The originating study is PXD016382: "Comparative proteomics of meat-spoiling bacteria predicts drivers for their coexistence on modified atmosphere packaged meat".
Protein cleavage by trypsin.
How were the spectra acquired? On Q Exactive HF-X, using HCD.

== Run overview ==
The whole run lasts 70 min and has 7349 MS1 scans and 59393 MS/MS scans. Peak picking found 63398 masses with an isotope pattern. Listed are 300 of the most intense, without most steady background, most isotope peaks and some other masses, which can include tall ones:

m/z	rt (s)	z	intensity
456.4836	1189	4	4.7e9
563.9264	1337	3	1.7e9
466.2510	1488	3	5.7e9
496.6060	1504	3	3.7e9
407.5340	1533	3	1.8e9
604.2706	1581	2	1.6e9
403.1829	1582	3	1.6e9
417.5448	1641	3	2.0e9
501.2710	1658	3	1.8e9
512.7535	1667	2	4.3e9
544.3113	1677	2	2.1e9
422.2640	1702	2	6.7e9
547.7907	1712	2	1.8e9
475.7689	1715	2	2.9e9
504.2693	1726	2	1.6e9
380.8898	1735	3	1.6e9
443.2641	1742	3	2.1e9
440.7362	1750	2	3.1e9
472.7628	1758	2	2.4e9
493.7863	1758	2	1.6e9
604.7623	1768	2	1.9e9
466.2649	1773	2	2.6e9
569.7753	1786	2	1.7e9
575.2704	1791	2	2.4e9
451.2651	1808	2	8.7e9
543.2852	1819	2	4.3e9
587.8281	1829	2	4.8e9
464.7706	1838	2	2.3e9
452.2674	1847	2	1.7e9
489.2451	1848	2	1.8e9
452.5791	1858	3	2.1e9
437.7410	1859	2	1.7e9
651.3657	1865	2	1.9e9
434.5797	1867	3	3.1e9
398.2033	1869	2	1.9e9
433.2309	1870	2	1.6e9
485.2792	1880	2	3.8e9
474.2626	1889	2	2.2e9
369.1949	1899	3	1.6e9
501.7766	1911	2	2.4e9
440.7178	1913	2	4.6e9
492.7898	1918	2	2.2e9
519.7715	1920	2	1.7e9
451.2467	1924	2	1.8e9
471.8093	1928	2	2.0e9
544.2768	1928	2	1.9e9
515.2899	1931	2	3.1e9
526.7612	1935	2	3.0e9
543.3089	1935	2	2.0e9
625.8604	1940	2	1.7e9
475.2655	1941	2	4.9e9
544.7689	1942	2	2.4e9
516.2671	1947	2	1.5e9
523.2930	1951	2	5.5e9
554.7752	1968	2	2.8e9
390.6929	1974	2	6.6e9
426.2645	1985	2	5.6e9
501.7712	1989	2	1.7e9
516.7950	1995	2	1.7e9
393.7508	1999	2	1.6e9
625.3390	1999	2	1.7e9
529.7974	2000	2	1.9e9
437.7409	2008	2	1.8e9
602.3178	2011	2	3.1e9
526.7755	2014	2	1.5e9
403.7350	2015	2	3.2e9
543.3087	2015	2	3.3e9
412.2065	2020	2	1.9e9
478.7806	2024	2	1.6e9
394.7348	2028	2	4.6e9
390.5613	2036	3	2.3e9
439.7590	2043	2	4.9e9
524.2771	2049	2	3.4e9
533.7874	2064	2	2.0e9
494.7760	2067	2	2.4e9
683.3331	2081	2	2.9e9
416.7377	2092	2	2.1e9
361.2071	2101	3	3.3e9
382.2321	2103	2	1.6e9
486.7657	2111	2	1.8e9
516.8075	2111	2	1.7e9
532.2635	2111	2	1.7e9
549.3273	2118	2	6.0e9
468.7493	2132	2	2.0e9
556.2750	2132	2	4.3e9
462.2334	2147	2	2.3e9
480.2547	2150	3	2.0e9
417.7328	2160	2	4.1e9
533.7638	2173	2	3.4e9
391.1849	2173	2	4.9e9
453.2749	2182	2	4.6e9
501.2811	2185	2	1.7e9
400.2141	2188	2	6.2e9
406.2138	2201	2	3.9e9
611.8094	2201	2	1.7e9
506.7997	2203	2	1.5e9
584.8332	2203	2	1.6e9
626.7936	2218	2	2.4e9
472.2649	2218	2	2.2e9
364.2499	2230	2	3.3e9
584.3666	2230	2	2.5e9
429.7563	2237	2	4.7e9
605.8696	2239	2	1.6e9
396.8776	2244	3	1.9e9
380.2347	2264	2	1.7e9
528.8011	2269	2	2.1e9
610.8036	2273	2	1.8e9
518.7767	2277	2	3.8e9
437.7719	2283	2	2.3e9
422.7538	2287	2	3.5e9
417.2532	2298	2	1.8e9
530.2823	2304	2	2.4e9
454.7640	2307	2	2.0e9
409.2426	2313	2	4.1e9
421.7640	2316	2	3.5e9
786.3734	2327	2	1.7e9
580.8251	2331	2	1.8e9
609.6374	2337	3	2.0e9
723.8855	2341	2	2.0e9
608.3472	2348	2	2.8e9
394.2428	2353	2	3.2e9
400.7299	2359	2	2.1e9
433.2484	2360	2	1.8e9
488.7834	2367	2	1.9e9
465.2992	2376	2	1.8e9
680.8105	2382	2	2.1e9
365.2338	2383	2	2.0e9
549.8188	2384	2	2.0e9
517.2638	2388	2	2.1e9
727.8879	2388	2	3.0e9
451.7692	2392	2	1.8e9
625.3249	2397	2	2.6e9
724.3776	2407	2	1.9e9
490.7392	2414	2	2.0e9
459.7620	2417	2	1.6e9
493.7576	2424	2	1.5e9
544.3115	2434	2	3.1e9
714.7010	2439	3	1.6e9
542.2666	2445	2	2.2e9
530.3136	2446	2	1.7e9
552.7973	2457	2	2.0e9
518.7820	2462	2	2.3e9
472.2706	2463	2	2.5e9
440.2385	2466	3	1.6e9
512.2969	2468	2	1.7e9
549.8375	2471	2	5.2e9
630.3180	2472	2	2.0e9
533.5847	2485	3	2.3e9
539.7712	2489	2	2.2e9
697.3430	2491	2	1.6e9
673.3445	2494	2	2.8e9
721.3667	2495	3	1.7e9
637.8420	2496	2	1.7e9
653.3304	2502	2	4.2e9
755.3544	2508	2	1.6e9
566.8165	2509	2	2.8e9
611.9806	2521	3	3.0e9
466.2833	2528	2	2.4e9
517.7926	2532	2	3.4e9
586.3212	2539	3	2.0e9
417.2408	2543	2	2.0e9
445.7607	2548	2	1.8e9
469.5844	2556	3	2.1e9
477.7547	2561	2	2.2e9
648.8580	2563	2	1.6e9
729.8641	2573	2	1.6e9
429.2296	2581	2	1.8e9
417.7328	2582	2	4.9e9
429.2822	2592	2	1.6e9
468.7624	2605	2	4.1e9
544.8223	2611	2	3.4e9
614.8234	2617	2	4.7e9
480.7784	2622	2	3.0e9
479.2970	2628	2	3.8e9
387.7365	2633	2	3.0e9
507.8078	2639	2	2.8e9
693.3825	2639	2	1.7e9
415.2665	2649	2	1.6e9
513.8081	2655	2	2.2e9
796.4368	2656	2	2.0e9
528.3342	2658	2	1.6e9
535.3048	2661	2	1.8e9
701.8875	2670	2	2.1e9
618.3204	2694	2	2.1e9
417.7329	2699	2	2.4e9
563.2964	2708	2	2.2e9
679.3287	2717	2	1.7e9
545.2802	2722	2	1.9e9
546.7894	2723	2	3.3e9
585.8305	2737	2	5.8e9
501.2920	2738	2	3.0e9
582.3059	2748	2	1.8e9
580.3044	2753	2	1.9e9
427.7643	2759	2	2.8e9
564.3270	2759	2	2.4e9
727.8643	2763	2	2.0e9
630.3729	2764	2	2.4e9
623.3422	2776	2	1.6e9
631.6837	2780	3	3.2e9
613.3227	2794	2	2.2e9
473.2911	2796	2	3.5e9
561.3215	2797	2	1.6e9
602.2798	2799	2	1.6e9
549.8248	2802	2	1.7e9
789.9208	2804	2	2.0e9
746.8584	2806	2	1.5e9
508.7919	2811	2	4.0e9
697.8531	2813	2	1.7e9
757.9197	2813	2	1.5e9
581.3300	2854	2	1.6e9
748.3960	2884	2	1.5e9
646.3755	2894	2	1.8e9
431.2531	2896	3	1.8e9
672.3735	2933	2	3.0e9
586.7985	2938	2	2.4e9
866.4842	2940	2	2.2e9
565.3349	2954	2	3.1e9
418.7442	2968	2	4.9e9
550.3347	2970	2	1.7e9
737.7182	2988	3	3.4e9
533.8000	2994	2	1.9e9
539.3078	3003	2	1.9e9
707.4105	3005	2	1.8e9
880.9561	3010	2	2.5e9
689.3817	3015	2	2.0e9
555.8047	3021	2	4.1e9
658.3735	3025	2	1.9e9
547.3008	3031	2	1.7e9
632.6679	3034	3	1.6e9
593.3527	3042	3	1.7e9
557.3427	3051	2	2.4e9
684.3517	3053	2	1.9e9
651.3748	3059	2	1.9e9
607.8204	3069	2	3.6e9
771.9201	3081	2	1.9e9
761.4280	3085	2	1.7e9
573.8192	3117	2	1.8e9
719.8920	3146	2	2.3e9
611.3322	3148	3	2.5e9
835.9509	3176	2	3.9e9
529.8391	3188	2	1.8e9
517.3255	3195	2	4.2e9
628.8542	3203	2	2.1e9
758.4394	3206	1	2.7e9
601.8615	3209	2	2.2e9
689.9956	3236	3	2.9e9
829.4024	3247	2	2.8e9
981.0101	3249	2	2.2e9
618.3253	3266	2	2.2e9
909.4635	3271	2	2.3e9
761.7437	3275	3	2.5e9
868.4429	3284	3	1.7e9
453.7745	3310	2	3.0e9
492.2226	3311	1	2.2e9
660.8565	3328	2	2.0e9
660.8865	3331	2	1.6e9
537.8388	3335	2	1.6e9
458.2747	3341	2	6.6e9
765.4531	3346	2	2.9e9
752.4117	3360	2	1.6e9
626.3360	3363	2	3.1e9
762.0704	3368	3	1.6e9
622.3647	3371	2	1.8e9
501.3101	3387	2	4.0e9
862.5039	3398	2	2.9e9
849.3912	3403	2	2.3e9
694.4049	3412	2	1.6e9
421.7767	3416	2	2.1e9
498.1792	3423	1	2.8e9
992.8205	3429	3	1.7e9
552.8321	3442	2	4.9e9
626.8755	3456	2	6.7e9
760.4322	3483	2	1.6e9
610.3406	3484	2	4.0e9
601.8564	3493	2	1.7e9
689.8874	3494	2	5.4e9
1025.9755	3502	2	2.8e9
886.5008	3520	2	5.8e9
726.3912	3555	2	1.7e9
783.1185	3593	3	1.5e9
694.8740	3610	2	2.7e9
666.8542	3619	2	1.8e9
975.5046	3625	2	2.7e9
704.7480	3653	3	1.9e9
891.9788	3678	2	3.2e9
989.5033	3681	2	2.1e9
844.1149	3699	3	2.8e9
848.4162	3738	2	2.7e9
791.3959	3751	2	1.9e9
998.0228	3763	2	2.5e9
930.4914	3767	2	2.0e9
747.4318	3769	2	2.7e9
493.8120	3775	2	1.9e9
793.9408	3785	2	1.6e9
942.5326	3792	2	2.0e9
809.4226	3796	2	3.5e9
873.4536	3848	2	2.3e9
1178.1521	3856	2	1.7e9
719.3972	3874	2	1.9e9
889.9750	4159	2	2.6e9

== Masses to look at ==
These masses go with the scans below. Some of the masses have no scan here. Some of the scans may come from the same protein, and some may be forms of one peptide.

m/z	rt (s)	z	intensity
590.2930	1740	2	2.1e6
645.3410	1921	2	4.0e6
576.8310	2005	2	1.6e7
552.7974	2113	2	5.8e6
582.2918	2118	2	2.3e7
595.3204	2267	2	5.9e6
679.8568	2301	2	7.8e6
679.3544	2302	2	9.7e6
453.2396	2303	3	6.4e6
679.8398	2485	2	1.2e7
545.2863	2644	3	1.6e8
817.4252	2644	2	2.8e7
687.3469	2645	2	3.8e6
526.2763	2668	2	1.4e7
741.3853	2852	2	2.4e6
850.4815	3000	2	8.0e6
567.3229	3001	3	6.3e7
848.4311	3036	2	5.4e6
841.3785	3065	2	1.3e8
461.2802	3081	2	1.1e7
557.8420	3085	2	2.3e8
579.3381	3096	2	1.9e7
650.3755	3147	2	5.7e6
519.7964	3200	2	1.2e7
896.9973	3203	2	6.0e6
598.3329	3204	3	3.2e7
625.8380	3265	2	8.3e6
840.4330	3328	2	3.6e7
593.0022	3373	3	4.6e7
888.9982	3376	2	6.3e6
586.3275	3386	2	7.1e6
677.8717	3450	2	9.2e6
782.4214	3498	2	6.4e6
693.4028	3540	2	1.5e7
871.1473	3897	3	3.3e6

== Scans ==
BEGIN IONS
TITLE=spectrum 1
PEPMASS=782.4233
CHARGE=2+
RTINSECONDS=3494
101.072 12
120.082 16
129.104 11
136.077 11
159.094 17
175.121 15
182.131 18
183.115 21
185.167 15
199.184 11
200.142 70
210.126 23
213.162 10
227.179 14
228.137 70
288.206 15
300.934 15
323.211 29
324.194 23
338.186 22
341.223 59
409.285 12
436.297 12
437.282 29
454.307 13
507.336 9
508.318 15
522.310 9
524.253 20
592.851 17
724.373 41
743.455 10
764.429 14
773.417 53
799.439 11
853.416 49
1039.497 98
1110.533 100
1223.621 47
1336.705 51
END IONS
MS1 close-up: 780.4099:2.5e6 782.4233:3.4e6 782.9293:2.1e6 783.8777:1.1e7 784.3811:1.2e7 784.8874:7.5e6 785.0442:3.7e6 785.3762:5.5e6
Peaks accounted for: 175.121 = y1, 338.186 = y2, 524.253 = y4, 724.373 = y6, 853.416 = y7, 1039.497 = y8, 1110.533 = y9, 1223.621 = y10, 1336.705 = y11, 228.137 = b2, 341.223 = b3, 454.307 = b4, 210.126 = b2-H2O, 323.211 = b3-H2O, 324.194 = b3-NH3, 436.297 = b4-H2O, 437.282 = b4-NH3, 507.336 = b5-H2O, 508.318 = b5-NH3, 101.072 = a1, 200.142 = a2, 773.417 = precursor-H2O++, 185.167 = VL-CO internal, 199.184 = LL-CO internal, 213.162 = VL internal, 227.179 = LL internal, 136.077 = Y immonium, 159.094 = W immonium
Putative peptide: QVLLAWESLGEYR - 0.99

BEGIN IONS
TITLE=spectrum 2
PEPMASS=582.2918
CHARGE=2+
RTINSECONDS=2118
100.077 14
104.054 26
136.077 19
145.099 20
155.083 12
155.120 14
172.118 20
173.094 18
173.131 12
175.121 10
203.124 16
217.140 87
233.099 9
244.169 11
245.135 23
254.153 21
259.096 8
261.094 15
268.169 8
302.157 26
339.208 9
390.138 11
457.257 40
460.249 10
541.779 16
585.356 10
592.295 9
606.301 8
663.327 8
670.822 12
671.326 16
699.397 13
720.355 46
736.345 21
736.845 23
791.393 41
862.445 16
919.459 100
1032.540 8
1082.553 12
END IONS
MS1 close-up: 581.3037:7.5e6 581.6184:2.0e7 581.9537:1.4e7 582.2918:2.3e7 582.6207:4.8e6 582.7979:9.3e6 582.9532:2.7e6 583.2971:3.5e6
Peaks accounted for: 175.121 = y1, 592.295 = y5, 663.327 = y6, 720.355 = y7, 791.393 = y8, 919.459 = y10, 1032.540 = y11, 245.135 = b2, 302.157 = b3, 217.140 = a2, 104.054 = M immonium
Putative peptide: MLGAAGAQMGTR - 0.99

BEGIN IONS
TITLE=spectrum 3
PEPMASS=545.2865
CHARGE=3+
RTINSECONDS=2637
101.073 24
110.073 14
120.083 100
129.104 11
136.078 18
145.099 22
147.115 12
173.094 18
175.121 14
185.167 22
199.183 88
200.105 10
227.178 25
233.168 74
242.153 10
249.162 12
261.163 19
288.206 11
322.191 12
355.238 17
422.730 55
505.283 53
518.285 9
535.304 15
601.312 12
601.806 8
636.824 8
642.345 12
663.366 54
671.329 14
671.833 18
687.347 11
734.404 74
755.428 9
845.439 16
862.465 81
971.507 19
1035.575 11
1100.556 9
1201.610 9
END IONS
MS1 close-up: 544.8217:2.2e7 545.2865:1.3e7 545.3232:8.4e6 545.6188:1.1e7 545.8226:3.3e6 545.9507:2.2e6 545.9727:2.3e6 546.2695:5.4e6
Peaks accounted for: 147.115 = y1, 505.283 = y4, 642.345 = y5, 755.428 = y6, 971.507 = y8, 1100.556 = y9, 1201.610 = y10, 636.824 = y11++, 687.347 = y12++, 261.163 = b2, 129.104 = y1-H2O, 233.168 = a2, 110.073 = H immonium, 120.083 = F immonium
Putative peptide: FLTATESEIHPNFK - 0.99
Likely co-fragmented peptide: LIQAGANVFR [z=2] - 175.121 = y1, 227.178 = b2, 322.191 = y2, 355.238 = b3, 535.304 = y4, 663.366 = y6, 734.404 = y7, 862.465 = y8

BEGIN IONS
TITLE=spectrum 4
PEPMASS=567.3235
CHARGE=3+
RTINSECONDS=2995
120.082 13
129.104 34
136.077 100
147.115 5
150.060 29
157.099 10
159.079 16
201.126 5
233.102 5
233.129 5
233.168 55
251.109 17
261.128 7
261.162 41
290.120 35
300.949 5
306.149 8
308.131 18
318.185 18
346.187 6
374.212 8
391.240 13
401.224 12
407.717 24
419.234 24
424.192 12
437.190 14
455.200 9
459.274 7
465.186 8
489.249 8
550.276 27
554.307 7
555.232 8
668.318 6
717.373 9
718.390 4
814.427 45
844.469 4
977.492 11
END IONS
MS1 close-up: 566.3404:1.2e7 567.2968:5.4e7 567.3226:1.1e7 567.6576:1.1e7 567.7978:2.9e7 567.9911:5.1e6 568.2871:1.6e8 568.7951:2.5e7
Peaks accounted for: 346.187 = y3, 459.274 = y4, 844.469 = y8
Putative peptide: AKDIDTIVTGNILGNR - 0.60

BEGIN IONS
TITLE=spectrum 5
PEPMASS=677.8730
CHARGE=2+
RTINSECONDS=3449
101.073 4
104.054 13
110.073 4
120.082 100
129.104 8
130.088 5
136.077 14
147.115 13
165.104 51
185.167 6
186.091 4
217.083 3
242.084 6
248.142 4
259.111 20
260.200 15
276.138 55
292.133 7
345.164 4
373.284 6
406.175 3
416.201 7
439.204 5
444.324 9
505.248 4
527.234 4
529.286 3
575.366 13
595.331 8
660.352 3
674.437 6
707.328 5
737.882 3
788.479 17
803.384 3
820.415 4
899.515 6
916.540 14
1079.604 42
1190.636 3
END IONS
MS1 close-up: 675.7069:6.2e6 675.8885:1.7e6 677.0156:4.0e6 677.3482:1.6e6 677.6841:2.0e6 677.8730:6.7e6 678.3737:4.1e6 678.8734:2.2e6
Peaks accounted for: 147.115 = y1, 260.200 = y2, 373.284 = y3, 444.324 = y4, 575.366 = y5, 674.437 = y6, 788.479 = y7, 916.540 = y8, 1079.604 = y9, 276.138 = b2, 439.204 = b3, 129.104 = y1-H2O, 130.088 = y1-NH3, 899.515 = y8-NH3, 1190.636 = y10-NH3, 259.111 = b2-NH3, 248.142 = a2, 292.133 = QY internal, 345.164 = NVM internal, 406.175 = YQN internal, 416.201 = NVMA internal, 505.248 = YQNV internal, 101.073 = Q immonium, 104.054 = M immonium, 120.082 = F immonium, 136.077 = Y immonium
Putative peptide: FQYQNVMAILK - 0.99

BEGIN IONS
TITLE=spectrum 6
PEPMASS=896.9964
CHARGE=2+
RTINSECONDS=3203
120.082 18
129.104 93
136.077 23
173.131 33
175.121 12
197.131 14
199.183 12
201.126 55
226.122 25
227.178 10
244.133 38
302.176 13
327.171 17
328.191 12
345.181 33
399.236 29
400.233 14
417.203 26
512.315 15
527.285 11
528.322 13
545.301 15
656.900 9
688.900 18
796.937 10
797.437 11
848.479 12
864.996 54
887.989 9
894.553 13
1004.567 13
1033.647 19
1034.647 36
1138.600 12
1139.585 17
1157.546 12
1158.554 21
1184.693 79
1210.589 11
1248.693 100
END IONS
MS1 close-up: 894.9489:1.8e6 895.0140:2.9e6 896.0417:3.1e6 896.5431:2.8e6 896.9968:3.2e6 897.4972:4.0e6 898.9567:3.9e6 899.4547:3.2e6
Peaks accounted for: 175.121 = y1, 848.479 = y7, 1004.567 = y9, 1248.693 = y11, 688.900 = y12++, 796.937 = y14++, 201.126 = b2, 302.176 = b3, 417.203 = b4, 545.301 = b5, 1184.693 = y11-CH4SO, 656.900 = y12-CH4SO++, 527.285 = b5-H2O, 173.131 = a2, 864.996 = precursor-CH4SO++, 887.989 = precursor-H2O++, 327.171 = TDK-H2O internal, 345.181 = TDK internal, 120.082 = F immonium, 797.437 = y14++ isotope
Putative peptide: SLTDKPFGVNVM(+15.99)LLSR - 0.90

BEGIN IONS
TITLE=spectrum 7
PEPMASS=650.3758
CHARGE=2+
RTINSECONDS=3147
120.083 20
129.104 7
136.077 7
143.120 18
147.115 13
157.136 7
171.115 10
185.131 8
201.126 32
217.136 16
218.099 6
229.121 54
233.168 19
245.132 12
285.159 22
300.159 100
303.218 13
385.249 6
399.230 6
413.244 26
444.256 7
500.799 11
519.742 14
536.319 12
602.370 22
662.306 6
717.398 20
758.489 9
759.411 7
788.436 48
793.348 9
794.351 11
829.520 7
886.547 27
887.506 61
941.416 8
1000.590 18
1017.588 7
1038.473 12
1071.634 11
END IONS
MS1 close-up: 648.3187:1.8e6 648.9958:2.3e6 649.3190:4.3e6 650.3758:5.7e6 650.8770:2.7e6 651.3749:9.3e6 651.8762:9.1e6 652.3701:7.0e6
Peaks accounted for: 147.115 = y1, 303.218 = y2, 602.370 = y5, 717.398 = y6, 788.436 = y7, 887.506 = y8, 444.256 = y8++, 1000.590 = y9, 500.799 = y9++, 1071.634 = y10, 536.319 = y10++, 229.121 = b2, 300.159 = b3, 413.244 = b4, 129.104 = y1-H2O, 201.126 = a2, 385.249 = a4, 157.136 = LA-CO internal, 185.131 = LA internal, 399.230 = IVAD internal
Putative peptide: DLAIVADALDRK - 0.99
Likely co-fragmented peptide: GINMGAANSILIK [z=2] - 171.115 = b2, 285.159 = b3, 758.489 = y7, 829.520 = y8, 886.547 = y9, 1017.588 = y10

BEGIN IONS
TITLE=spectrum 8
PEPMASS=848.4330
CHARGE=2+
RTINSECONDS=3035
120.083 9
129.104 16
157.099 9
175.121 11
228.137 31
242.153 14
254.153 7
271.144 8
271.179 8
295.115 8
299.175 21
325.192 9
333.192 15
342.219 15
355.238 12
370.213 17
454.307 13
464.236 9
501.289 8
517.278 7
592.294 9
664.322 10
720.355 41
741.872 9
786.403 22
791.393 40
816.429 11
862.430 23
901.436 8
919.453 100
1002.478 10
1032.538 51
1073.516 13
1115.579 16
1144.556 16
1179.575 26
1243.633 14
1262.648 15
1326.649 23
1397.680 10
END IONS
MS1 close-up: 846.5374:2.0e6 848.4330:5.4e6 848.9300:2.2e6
Against scan 2, this peptide measures about 532.28 Da heavier. Shared peaks include that scan's y1, y5, y7, y8, y10 and y11.
Peaks accounted for: 175.121 = y1, 333.192 = y3, 464.236 = y4, 592.294 = y5, 720.355 = y7, 791.393 = y8, 862.430 = y9, 919.453 = y10, 1032.538 = y11, 1179.575 = y12, 1326.649 = y13, 1397.680 = y14, 157.099 = b2, 228.137 = b3, 299.175 = b4, 370.213 = b5, 517.278 = b6, 664.322 = b7, 901.436 = y10-H2O, 1115.579 = y12-CH4SO, 1262.648 = y13-CH4SO, 129.104 = a2, 271.179 = a4, 342.219 = a5, 816.429 = precursor-CH4SO++, 242.153 = VAA internal, 271.144 = AAGA internal, 295.115 = FM(+15.99) internal, 120.083 = F immonium
Putative peptide: GVAAAFM(+15.99)LGAAGAQMGTR - 0.99

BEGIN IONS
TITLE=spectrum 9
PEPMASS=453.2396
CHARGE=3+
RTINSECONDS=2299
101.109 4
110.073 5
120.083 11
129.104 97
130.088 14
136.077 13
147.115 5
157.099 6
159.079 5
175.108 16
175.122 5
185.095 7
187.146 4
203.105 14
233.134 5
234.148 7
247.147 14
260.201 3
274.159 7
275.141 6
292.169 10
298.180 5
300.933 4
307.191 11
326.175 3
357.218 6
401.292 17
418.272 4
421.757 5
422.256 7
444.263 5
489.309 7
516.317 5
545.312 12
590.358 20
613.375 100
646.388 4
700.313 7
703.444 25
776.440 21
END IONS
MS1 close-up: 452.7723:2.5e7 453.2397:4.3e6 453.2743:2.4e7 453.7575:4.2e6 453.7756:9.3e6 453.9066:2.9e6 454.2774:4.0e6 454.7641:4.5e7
Peaks accounted for: 175.122 = y1, 545.312 = y4, 700.313 = b6, 110.073 = H immonium, 136.077 = Y immonium
Putative peptide: YHVDNAILEQR - 0.90

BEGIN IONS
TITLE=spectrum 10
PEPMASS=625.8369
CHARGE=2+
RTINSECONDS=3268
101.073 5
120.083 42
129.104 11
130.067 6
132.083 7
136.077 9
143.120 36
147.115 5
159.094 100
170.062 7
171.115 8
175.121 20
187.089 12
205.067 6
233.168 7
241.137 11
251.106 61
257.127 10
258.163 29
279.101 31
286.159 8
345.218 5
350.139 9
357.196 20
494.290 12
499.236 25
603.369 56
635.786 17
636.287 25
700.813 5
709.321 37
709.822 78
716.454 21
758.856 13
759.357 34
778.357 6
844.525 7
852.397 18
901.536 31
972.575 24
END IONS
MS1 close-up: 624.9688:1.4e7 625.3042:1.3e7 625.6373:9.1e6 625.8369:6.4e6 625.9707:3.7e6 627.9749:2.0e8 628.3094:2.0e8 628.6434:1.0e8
Peaks accounted for: 175.121 = y1, 603.369 = y5, 716.454 = y6, 901.536 = y8, 972.575 = y9, 279.101 = b2, 350.139 = b3, 251.106 = a2, 257.127 = AGQ internal, 101.073 = Q immonium, 120.083 = F immonium, 136.077 = Y immonium
Putative peptide: DYAGQLPIFAR - 0.99

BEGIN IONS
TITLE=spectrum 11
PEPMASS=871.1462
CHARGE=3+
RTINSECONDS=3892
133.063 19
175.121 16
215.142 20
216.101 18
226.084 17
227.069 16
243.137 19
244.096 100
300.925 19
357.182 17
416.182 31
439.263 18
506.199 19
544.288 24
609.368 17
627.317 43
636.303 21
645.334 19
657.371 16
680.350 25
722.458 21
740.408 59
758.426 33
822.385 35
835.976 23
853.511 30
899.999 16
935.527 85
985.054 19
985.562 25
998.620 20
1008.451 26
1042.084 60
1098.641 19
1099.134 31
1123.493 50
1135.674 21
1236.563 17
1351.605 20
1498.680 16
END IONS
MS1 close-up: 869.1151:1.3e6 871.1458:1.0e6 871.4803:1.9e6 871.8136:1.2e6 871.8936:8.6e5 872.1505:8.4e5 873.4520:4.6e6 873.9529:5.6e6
Peaks accounted for: 175.121 = y1, 998.620 = y9, 1135.674 = y10, 835.976 = y15++, 899.999 = y16++, 935.527 = y17++, 985.054 = y18++, 1042.084 = y19++, 416.182 = b4, 357.182 = NEL internal, 985.562 = y18++ isotope
Putative peptide: ATNELNVAQTGTLYHAVLEAVLQR - 0.90

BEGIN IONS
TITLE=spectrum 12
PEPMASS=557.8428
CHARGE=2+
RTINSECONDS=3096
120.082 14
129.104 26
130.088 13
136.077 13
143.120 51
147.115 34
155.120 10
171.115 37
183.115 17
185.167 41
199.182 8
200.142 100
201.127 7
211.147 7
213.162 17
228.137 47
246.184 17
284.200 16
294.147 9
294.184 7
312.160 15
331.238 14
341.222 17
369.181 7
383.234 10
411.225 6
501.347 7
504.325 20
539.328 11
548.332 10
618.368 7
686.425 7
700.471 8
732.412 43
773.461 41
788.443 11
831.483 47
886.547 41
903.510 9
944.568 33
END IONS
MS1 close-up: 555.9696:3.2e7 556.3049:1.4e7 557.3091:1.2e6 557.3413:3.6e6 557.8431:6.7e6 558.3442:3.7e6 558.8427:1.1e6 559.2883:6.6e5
Peaks accounted for: 147.115 = y1, 294.184 = y2, 504.325 = y4, 618.368 = y5, 732.412 = y6, 831.483 = y7, 944.568 = y8, 171.115 = b2, 284.200 = b3, 129.104 = y1-H2O, 130.088 = y1-NH3, 143.120 = a2, 120.082 = F immonium
Putative peptide: AVIVNNPLFK - 0.99

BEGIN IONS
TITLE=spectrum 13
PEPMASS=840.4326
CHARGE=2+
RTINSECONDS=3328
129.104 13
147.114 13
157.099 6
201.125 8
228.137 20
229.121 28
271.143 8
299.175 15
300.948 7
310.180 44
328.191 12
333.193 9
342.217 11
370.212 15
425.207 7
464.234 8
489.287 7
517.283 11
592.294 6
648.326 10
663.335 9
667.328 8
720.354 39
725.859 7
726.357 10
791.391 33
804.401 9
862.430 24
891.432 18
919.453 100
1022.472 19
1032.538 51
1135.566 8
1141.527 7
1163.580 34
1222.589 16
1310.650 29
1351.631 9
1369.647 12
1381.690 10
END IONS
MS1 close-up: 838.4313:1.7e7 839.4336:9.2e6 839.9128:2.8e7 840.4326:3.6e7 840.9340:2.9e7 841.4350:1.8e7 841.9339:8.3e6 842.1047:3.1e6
Relative to scan 8, this peptide measures about 16.00 Da lighter. The peaks in common include that scan's y3, y4, y5, y7, y8, y9, y10 and y11. Moved by the same mass: that scan's b7 to 648.326, y12 to 1163.580, y13 to 1310.650, y14 to 1381.690.
Peaks accounted for: 333.193 = y3, 464.234 = y4, 592.294 = y5, 663.335 = y6, 720.354 = y7, 791.391 = y8, 862.430 = y9, 919.453 = y10, 1032.538 = y11, 1163.580 = y12, 1310.650 = y13, 1381.690 = y14, 157.099 = b2, 228.137 = b3, 299.175 = b4, 370.212 = b5, 517.283 = b6, 648.326 = b7, 129.104 = a2, 342.217 = a5, 489.287 = a6, 271.143 = AAGA internal
Putative peptide: GVAAAFMLGAAGAQMGTR - 0.99

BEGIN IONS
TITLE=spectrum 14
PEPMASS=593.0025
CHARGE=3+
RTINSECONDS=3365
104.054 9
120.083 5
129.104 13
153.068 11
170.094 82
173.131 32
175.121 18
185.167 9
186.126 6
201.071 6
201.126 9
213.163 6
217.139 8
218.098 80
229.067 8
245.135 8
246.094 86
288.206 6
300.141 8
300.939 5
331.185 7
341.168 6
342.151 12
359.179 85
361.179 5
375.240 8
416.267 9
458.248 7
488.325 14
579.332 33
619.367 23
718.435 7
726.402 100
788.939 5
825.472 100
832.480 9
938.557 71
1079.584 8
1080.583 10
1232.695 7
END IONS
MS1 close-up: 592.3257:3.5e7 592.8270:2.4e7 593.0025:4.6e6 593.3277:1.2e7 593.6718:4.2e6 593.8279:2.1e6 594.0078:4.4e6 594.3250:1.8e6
Against scan 6, this peptide measures about 15.99 Da lighter. The peaks in common include that scan's b2 and y1. Moved by the same mass, divided by the ion's charge: that scan's y7 to 832.480, y11 to 1232.695, y14++ to 788.939.
Peaks accounted for: 175.121 = y1, 375.240 = y3, 488.325 = y4, 619.367 = y5, 718.435 = y6, 832.480 = y7, 1232.695 = y11, 788.939 = y14++, 201.126 = b2, 173.131 = a2, 104.054 = M immonium, 120.083 = F immonium
Putative peptide: SLTDKPFGVNVMLLSR - 0.99

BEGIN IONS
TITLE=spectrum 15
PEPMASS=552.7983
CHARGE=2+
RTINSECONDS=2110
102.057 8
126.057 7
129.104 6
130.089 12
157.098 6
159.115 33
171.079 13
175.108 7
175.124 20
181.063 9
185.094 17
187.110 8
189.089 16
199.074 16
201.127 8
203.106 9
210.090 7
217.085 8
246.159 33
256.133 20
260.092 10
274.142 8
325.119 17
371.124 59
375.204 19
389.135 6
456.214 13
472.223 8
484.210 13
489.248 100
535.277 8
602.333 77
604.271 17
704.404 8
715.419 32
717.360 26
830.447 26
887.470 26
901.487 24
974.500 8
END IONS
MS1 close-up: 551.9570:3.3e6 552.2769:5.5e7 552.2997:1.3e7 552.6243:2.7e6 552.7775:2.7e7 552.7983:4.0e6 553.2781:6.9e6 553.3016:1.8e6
Peaks accounted for: 175.124 = y1, 375.204 = y3, 604.271 = y5, 717.360 = y6, 830.447 = y7, 901.487 = y8, 203.106 = b2, 274.142 = b3, 472.223 = y4-H2O, 185.094 = b2-H2O, 256.133 = b3-H2O, 175.108 = a2, 102.057 = E immonium
Putative peptide: TTALINDAER at M+1 - 0.98

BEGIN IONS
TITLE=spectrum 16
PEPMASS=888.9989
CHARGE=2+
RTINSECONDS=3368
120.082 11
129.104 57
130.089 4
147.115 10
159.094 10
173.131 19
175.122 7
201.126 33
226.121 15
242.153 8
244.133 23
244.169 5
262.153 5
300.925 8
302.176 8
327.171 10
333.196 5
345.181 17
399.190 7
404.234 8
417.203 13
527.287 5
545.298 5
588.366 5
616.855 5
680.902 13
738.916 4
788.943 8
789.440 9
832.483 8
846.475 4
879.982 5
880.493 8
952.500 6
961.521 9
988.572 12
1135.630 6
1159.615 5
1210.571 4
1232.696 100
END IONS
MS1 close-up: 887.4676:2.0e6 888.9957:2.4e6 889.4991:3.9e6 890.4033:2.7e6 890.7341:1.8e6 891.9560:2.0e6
The same neutral mass as scan 14, in a different charge state and at about the same time. Shared peaks include scan 14's b2, y1, y7, y11 and y14++.
Peaks accounted for: 175.122 = y1, 262.153 = y2, 832.483 = y7, 988.572 = y9, 1135.630 = y10, 1232.696 = y11, 616.855 = y11++, 680.902 = y12++, 788.943 = y14++, 201.126 = b2, 302.176 = b3, 417.203 = b4, 545.298 = b5, 399.190 = b4-H2O, 527.287 = b5-H2O, 173.131 = a2, 879.982 = precursor-H2O++, 880.493 = precursor-NH3++, 244.133 = DK internal, 327.171 = TDK-H2O internal, 345.181 = TDK internal, 120.082 = F immonium, 789.440 = y14++ isotope
Putative peptide: SLTDKPFGVNVMLLSR - 0.99

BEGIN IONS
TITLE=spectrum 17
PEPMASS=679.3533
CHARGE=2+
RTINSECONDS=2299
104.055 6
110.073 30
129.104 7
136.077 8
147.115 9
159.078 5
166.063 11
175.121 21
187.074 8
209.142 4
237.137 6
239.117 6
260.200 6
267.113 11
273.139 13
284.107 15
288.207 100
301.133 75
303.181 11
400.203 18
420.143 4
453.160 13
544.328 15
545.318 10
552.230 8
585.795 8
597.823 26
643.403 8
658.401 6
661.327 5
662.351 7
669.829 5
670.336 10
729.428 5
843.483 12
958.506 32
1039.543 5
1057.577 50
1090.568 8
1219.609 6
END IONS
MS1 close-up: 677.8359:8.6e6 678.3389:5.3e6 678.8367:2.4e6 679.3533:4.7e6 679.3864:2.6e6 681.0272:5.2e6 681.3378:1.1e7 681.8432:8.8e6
Peaks accounted for: 175.121 = y1, 303.181 = y2, 658.401 = y5, 729.428 = y6, 843.483 = y7, 958.506 = y8, 1057.577 = y9, 597.823 = y10++, 301.133 = b2, 400.203 = b3, 273.139 = a2, 209.142 = HV-CO internal, 237.137 = HV internal, 110.073 = H immonium, 136.077 = Y immonium
Putative peptide: YHVDNAILEQR - 0.99

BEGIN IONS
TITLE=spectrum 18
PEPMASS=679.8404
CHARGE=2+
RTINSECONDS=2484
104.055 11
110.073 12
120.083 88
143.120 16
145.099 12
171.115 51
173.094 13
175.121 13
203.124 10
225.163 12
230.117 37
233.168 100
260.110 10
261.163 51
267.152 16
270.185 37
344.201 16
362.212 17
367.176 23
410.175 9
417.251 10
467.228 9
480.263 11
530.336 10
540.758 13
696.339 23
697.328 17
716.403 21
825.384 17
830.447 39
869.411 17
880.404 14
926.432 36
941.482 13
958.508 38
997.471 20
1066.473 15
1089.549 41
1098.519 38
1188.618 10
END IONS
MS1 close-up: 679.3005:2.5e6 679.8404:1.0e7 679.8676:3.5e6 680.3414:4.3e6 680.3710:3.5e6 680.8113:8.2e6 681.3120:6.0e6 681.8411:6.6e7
Relative to scan 3, this peptide measures about 275.17 Da lighter. The peaks in common include scan 3's b2. Shifted by that mass: scan 3's y4 to 230.117 (y2 here), y5 to 367.176 (y3 here), y6 to 480.263 (y4 here), y8 to 696.339 (y6 here), y9 to 825.384 (y7 here).
Peaks accounted for: 230.117 = y2, 367.176 = y3, 480.263 = y4, 696.339 = y6, 825.384 = y7, 926.432 = y8, 997.471 = y9, 1098.519 = y10, 261.163 = b2, 362.212 = b3, 540.758 = y10-H2O++, 344.201 = b3-H2O, 233.168 = a2, 145.099 = TA-CO internal, 173.094 = TA internal, 467.228 = SEIH internal, 110.073 = H immonium, 120.083 = F immonium
Putative peptide: FLTATESEIHPN - 0.99

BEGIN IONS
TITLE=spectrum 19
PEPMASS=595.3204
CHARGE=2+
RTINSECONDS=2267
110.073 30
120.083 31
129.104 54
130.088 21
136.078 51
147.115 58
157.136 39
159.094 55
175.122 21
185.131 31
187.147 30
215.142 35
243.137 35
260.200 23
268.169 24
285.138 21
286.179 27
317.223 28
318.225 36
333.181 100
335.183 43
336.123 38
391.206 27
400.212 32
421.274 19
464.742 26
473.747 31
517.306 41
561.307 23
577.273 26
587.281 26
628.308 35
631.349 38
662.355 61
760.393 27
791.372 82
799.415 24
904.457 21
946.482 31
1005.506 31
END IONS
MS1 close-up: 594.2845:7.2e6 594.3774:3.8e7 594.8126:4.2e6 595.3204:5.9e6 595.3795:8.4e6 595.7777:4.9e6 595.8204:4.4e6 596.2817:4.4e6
Peaks accounted for: 175.122 = y1, 628.308 = y5, 791.372 = y6, 904.457 = y7, 1005.506 = y8, 185.131 = b2, 286.179 = b3, 268.169 = b3-H2O, 157.136 = a2, 110.073 = H immonium, 136.078 = Y immonium
Putative peptide: ALTIYMNHAR - 0.99
Likely co-fragmented peptide: IEFHTGDTLR [z=2] - 243.137 = b2, 561.307 = y5, 662.355 = y6, 799.415 = y7, 946.482 = y8

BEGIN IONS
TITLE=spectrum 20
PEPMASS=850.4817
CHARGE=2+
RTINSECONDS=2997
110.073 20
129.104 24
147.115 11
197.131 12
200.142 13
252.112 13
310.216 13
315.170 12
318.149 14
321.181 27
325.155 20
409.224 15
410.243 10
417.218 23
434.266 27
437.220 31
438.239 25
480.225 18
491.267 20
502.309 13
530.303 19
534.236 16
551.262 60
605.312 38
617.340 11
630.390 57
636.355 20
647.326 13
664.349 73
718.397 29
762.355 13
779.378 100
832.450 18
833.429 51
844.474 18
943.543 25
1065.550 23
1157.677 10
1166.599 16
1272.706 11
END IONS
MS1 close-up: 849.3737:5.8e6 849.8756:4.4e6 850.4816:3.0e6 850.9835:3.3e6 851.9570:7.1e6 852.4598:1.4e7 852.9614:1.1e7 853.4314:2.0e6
Peaks accounted for: 844.474 = y8, 943.543 = y9, 1157.677 = y11, 1272.706 = y12, 200.142 = b2, 315.170 = b3, 410.243 = b4-H2O
Putative peptide: AKDIDTIVTGNILGNR - 0.90

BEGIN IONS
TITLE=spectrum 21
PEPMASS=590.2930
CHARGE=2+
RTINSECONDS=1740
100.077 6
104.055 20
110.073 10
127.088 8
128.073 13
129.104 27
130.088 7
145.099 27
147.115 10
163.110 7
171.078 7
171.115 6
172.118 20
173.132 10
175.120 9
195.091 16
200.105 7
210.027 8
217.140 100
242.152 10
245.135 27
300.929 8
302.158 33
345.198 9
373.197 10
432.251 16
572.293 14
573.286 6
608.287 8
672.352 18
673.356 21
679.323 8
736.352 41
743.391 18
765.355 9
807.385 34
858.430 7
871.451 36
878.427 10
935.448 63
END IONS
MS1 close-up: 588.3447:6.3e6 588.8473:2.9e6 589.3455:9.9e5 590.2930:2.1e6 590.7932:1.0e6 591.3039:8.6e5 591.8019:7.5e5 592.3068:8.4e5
Against scan 2, the neutral mass is about 16.00 Da heavier. Recurring here: that scan's b2, b3 and y1. Shifted by that mass: that scan's y5 to 608.287, y6 to 679.323, y7 to 736.352, y8 to 807.385, y10 to 935.448.
Peaks accounted for: 175.120 = y1, 608.287 = y5, 679.323 = y6, 736.352 = y7, 807.385 = y8, 878.427 = y9, 935.448 = y10, 245.135 = b2, 302.158 = b3, 373.197 = b4, 572.293 = b7, 672.352 = y7-CH4SO, 743.391 = y8-CH4SO, 871.451 = y10-CH4SO, 217.140 = a2, 345.198 = a4, 171.115 = LG internal, 200.105 = AQ internal, 242.152 = LGA internal, 104.055 = M immonium
Putative peptide: MLGAAGAQM(+15.99)GTR - 0.99

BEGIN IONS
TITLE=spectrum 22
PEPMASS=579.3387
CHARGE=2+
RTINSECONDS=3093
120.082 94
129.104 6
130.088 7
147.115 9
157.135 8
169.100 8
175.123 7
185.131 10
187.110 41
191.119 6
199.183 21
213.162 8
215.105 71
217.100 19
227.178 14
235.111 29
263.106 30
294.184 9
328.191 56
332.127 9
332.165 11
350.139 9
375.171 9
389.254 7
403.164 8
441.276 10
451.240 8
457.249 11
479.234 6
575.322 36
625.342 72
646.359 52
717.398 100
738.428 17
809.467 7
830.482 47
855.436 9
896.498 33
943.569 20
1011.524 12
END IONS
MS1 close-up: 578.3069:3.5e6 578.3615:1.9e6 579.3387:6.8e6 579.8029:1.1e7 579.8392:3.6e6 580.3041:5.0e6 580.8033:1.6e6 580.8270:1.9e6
Peaks accounted for: 175.123 = y1, 389.254 = y3, 575.322 = y5, 646.359 = y6, 717.398 = y7, 830.482 = y8, 943.569 = y9, 215.105 = b2, 328.191 = b3, 441.276 = b4, 187.110 = a2, 157.135 = LA-CO internal, 185.131 = LA internal, 199.183 = LL-CO internal, 213.162 = VL internal, 227.178 = LL internal
Putative peptide: DVLLAAGELTR - 0.99
Likely co-fragmented peptide: FDSALPAYFK [z=2] - 147.115 = y1, 263.106 = b2, 294.184 = y2, 350.139 = b3, 457.249 = y3, 625.342 = y5, 738.428 = y6, 809.467 = y7, 896.498 = y8, 1011.524 = y9

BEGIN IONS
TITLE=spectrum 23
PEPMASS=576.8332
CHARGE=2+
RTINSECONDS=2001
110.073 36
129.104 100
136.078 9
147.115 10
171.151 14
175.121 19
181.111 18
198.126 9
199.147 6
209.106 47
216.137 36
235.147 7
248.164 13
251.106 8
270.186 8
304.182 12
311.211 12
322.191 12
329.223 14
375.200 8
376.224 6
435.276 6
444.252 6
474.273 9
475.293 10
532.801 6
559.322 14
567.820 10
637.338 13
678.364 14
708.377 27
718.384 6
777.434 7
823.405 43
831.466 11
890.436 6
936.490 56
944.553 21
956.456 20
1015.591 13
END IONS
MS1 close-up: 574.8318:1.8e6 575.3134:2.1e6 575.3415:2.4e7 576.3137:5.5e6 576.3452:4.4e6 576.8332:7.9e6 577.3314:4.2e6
Peaks accounted for: 147.115 = y1, 248.164 = y2, 376.224 = y3, 475.293 = y4, 718.384 = y6, 831.466 = y7, 944.553 = y8, 1015.591 = y9, 209.106 = b2, 322.191 = b3, 435.276 = b4, 678.364 = b6, 777.434 = b7, 129.104 = y1-H2O, 304.182 = b3-H2O, 181.111 = a2, 567.820 = precursor-H2O++, 110.073 = H immonium
Putative peptide: HALLQDVQTK - 0.90

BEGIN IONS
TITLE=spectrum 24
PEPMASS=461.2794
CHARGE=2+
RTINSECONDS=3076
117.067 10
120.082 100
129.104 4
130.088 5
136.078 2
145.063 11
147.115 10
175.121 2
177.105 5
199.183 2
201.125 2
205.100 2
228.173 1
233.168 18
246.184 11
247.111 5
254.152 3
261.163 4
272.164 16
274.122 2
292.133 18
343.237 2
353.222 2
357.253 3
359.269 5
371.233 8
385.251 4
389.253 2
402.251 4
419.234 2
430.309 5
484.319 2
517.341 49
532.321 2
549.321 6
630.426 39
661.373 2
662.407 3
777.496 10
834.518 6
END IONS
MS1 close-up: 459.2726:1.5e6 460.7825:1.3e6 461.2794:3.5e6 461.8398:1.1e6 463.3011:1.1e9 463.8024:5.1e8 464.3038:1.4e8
Peaks accounted for: 147.115 = y1, 246.184 = y2, 359.269 = y3, 430.309 = y4, 517.341 = y5, 630.426 = y6, 777.496 = y7, 389.253 = y7++, 834.518 = y8, 145.063 = b2, 292.133 = b3, 129.104 = y1-H2O, 130.088 = y1-NH3, 228.173 = y2-H2O, 274.122 = b3-H2O, 117.067 = a2, 177.105 = GF-CO internal, 201.125 = IS internal, 205.100 = GF internal, 233.168 = FI-CO internal, 254.152 = ISA-H2O internal, 261.163 = FI internal, 272.164 = ISA internal, 371.233 = SALV internal, 385.251 = ISAL internal, 419.234 = FISA internal, 120.082 = F immonium
Putative peptide: SGFISALVK - 0.99

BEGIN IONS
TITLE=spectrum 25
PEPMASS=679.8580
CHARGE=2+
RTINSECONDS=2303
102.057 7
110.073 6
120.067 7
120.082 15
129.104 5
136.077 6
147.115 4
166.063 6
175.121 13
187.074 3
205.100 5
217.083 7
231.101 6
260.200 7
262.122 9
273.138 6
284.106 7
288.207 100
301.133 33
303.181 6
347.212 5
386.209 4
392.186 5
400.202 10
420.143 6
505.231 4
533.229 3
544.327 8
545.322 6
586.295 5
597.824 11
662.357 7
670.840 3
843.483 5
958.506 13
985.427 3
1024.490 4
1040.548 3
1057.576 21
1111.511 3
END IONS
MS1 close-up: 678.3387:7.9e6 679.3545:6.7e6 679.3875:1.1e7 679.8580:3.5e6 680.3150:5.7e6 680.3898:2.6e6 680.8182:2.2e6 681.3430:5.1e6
Peaks accounted for: 175.121 = y1, 303.181 = y2, 843.483 = y7, 958.506 = y8, 1057.576 = y9, 597.824 = y10++, 301.133 = b2, 400.202 = b3, 1040.548 = y9-NH3, 273.138 = a2, 670.840 = precursor-NH3++, 102.057 = E immonium, 110.073 = H immonium, 136.077 = Y immonium
Putative peptide: YHVDNAILEQR at M+1 - 0.99

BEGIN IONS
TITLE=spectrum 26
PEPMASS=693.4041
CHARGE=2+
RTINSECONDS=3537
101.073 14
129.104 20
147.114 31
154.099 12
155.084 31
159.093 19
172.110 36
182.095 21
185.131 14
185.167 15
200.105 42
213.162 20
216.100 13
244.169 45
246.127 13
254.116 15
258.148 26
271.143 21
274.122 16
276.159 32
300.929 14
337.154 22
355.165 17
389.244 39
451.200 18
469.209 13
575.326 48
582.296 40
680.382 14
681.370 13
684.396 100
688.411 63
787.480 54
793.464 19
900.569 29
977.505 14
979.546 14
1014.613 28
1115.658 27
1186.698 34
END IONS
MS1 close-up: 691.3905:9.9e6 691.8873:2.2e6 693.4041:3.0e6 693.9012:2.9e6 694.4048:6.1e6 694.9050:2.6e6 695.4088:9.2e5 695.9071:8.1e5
Peaks accounted for: 147.114 = y1, 276.159 = y2, 389.244 = y3, 575.326 = y4, 688.411 = y5, 787.480 = y6, 900.569 = y7, 1014.613 = y8, 1115.658 = y9, 1186.698 = y10, 200.105 = b2, 271.143 = b3, 129.104 = y1-H2O, 258.148 = y2-H2O, 182.095 = b2-H2O, 254.116 = b3-NH3, 355.165 = b4-NH3, 469.209 = b5-NH3, 582.296 = b6-NH3, 680.382 = b7-H2O, 681.370 = b7-NH3, 793.464 = b8-H2O, 979.546 = b9-H2O, 101.073 = a1, 172.110 = a2, 684.396 = precursor-H2O++, 185.167 = LV-CO internal, 213.162 = LV internal, 216.100 = TN internal, 159.093 = W immonium
Putative peptide: QAATNLVLWLEK - 0.99

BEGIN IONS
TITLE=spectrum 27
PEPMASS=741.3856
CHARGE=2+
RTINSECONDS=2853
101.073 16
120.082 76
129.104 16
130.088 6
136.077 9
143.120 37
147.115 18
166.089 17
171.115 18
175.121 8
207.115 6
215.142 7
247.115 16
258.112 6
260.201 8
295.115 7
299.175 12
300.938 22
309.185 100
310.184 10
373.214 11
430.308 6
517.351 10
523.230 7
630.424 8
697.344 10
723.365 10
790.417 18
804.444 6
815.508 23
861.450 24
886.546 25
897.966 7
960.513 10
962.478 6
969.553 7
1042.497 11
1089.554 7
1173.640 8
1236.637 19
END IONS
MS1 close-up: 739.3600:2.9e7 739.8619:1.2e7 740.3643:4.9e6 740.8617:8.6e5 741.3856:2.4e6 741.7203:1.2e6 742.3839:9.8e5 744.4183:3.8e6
Peaks accounted for: 147.115 = y1, 260.201 = y2, 430.308 = y4, 630.424 = y6, 815.508 = y8, 886.546 = y9, 129.104 = y1-H2O, 130.088 = y1-NH3, 299.175 = GQI internal, 101.073 = Q immonium, 120.082 = F immonium
Putative peptide: DGGAFM(+15.99)AGQISGLIK at M+1 - 0.90

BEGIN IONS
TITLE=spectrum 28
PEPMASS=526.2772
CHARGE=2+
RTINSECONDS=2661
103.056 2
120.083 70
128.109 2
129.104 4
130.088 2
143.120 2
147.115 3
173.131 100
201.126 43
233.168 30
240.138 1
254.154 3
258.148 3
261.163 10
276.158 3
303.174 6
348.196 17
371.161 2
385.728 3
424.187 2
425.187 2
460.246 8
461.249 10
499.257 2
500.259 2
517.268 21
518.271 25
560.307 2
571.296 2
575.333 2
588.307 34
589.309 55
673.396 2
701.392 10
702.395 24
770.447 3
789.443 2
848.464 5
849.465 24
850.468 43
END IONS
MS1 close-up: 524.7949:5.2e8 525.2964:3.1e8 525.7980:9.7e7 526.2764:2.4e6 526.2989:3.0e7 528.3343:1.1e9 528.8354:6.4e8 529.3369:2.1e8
Peaks accounted for: 147.115 = y1, 702.395 = y6, 789.443 = y7, 129.104 = y1-H2O, 130.088 = y1-NH3, 517.268 = precursor-H2O++, 120.083 = F immonium
Putative peptide: FDSEVDVLK - 0.35

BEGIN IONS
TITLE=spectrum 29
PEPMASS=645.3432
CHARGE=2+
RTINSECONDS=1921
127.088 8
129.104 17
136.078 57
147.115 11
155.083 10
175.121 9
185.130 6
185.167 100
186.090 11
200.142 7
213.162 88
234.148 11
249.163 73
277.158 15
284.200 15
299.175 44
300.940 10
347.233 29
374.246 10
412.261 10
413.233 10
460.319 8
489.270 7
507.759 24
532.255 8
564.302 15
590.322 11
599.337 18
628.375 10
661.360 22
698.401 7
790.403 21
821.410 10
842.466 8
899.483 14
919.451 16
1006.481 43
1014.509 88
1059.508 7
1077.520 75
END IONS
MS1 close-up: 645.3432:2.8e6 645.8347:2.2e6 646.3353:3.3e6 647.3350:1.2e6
Peaks accounted for: 147.115 = y1, 374.246 = y3, 489.270 = y4, 590.322 = y5, 661.360 = y6, 790.403 = y7, 919.451 = y8, 1006.481 = y9, 1077.520 = y10, 213.162 = b2, 284.200 = b3, 129.104 = y1-H2O, 1059.508 = y10-H2O, 185.167 = a2, 185.130 = LA internal
Putative peptide: VLASEEATDQVK - 0.99

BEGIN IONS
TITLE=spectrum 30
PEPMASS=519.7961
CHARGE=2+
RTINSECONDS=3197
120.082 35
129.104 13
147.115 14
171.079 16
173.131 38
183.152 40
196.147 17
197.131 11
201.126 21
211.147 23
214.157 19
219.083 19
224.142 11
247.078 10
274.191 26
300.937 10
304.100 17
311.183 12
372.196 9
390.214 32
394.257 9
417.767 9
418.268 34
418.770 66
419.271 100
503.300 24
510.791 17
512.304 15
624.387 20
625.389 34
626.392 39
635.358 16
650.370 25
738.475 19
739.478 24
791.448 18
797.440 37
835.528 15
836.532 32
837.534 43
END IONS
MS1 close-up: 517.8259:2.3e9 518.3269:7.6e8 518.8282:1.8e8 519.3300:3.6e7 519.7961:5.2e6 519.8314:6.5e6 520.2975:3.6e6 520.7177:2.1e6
Peaks accounted for: 390.214 = y4, 503.300 = y5, 650.370 = y6, 797.440 = y7, 224.142 = b2-H2O, 372.196 = b3-NH3, 214.157 = a2, 510.791 = precursor-H2O++, 120.082 = F immonium
Putative peptide: QLFFIGGTR - 0.99

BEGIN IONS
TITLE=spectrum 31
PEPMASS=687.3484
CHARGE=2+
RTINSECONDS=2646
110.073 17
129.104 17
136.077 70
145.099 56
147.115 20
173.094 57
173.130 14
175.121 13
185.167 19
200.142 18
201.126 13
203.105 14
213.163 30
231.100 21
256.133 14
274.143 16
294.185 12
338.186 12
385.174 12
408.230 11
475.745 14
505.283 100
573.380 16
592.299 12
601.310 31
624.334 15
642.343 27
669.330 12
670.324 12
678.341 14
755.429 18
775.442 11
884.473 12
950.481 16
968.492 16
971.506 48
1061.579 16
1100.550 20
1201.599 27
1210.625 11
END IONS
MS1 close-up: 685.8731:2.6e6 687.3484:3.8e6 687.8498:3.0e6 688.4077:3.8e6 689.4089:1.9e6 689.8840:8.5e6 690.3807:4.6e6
Compared with scan 3, the neutral mass is about 260.16 Da lighter. The two peak together, so the shorter may have broken off the longer in the ion source. The peaks in common include scan 3's y1, y4, y5, y6, y8, y9 and y10.
Peaks accounted for: 147.115 = y1, 294.185 = y2, 408.230 = y3, 505.283 = y4, 642.343 = y5, 755.429 = y6, 884.473 = y7, 971.506 = y8, 1100.550 = y9, 1201.599 = y10, 173.094 = b2, 274.143 = b3, 129.104 = y1-H2O, 592.299 = y10-H2O++, 256.133 = b3-H2O, 385.174 = b4-H2O, 145.099 = a2, 678.341 = precursor-H2O++, 203.105 = TE-CO internal, 231.100 = TE internal, 110.073 = H immonium
Putative peptide: TATESEIHPNFK - 0.99

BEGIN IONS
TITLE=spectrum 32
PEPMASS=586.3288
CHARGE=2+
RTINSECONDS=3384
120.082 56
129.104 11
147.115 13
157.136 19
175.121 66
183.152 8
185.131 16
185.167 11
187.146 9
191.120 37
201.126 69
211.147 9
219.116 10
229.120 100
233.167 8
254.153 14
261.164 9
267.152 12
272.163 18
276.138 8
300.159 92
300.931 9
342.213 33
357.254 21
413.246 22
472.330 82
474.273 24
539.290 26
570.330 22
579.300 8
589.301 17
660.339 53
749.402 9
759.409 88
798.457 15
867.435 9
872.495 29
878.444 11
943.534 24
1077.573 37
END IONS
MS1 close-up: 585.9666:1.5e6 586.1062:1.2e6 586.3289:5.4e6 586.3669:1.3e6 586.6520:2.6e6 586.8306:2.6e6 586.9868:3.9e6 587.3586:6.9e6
Against scan 7, this peptide measures about 128.09 Da lighter. Shared peaks include scan 7's b2, b3 and b4. Shifted by that mass: scan 7's y2 to 175.121 (y1 here), y5 to 474.273 (y4 here), y6 to 589.301 (y5 here), y7 to 660.339 (y6 here), y8 to 759.409 (y7 here).
Peaks accounted for: 175.121 = y1, 474.273 = y4, 589.301 = y5, 660.339 = y6, 759.409 = y7, 872.495 = y8, 943.534 = y9, 229.120 = b2, 300.159 = b3, 413.246 = b4, 201.126 = a2, 272.163 = a3, 157.136 = LA-CO internal, 185.131 = LA internal
Putative peptide: DLAIVADALDR - 0.99

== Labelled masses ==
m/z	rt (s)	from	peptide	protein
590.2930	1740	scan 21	MLGAAGAQM(+15.99)GTR	Probable nitronate monooxygenase (A0A9Q3SXZ6)
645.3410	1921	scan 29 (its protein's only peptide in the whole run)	VLASEEATDQVK	MFS transporter (A0A9Q3SYG3) (rests on one peptide)
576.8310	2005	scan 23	HALLQDVQTK	rexB
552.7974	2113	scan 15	TTALINDAER at M+1	rexB
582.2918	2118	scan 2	MLGAAGAQMGTR	Probable nitronate monooxygenase (A0A9Q3SXZ6)
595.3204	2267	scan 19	ALTIYMNHAR	rexB
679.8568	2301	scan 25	YHVDNAILEQR at M+1	rexB
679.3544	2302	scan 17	YHVDNAILEQR	rexB
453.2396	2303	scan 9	YHVDNAILEQR	rexB
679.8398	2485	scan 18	FLTATESEIHPN	Probable nitronate monooxygenase (A0A9Q3SXZ6)
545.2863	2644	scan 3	FLTATESEIHPNFK	Probable nitronate monooxygenase (A0A9Q3SXZ6)
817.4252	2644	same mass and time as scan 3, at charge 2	FLTATESEIHPNFK	Probable nitronate monooxygenase (A0A9Q3SXZ6)
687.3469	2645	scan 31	TATESEIHPNFK	Probable nitronate monooxygenase (A0A9Q3SXZ6)
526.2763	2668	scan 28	FDSEVDVLK (only a guess)	rexB, if the peptide is right
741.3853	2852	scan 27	DGGAFM(+15.99)AGQISGLIK at M+1	Probable nitronate monooxygenase (A0A9Q3SXZ6)
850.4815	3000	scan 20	AKDIDTIVTGNILGNR	Probable nitronate monooxygenase (A0A9Q3SXZ6)
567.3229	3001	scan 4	AKDIDTIVTGNILGNR (uncertain)	Probable nitronate monooxygenase (A0A9Q3SXZ6), if the peptide is right
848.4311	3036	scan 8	GVAAAFM(+15.99)LGAAGAQMGTR	Probable nitronate monooxygenase (A0A9Q3SXZ6)
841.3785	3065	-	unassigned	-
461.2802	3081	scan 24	SGFISALVK	rexB
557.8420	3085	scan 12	AVIVNNPLFK	Probable nitronate monooxygenase (A0A9Q3SXZ6)
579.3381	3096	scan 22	DVLLAAGELTR	rexB
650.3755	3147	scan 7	DLAIVADALDRK	rexB
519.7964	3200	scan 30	QLFFIGGTR	rexB
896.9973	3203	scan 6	SLTDKPFGVNVM(+15.99)LLSR	Probable nitronate monooxygenase (A0A9Q3SXZ6)
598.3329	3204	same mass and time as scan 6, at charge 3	SLTDKPFGVNVM(+15.99)LLSR	Probable nitronate monooxygenase (A0A9Q3SXZ6)
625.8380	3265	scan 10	DYAGQLPIFAR	rexB
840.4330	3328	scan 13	GVAAAFMLGAAGAQMGTR	Probable nitronate monooxygenase (A0A9Q3SXZ6)
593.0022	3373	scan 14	SLTDKPFGVNVMLLSR	Probable nitronate monooxygenase (A0A9Q3SXZ6)
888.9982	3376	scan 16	SLTDKPFGVNVMLLSR	Probable nitronate monooxygenase (A0A9Q3SXZ6)
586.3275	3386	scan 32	DLAIVADALDR	rexB
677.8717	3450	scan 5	FQYQNVMAILK	rexB
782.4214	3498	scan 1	QVLLAWESLGEYR	rexB
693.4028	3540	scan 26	QAATNLVLWLEK	rexB
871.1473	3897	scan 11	ATNELNVAQTGTLYHAVLEAVLQR	a variant or close relative of rexB

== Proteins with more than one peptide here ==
- Scans 1, 5, 7, 9, 10, 11, 15, 17, 19, 22, 23, 24, 25, 26, 30 and 32: 14 peptides of ATP-dependent helicase/deoxyribonuclease subunit B (rexB, A0ABM9V229) or of its close relatives. Scan 28 may belong here too.
- Scans 2, 3, 6, 8, 12, 13, 14, 16, 18, 20, 21, 27 and 31: 9 peptides of Probable nitronate monooxygenase (C122C_0883, A0A9Q3SXZ6). These scans cover residues 2-11, 64-79, 180-211, 217-232 and 280-294 of its 321 residues. Scan 4 may belong here too.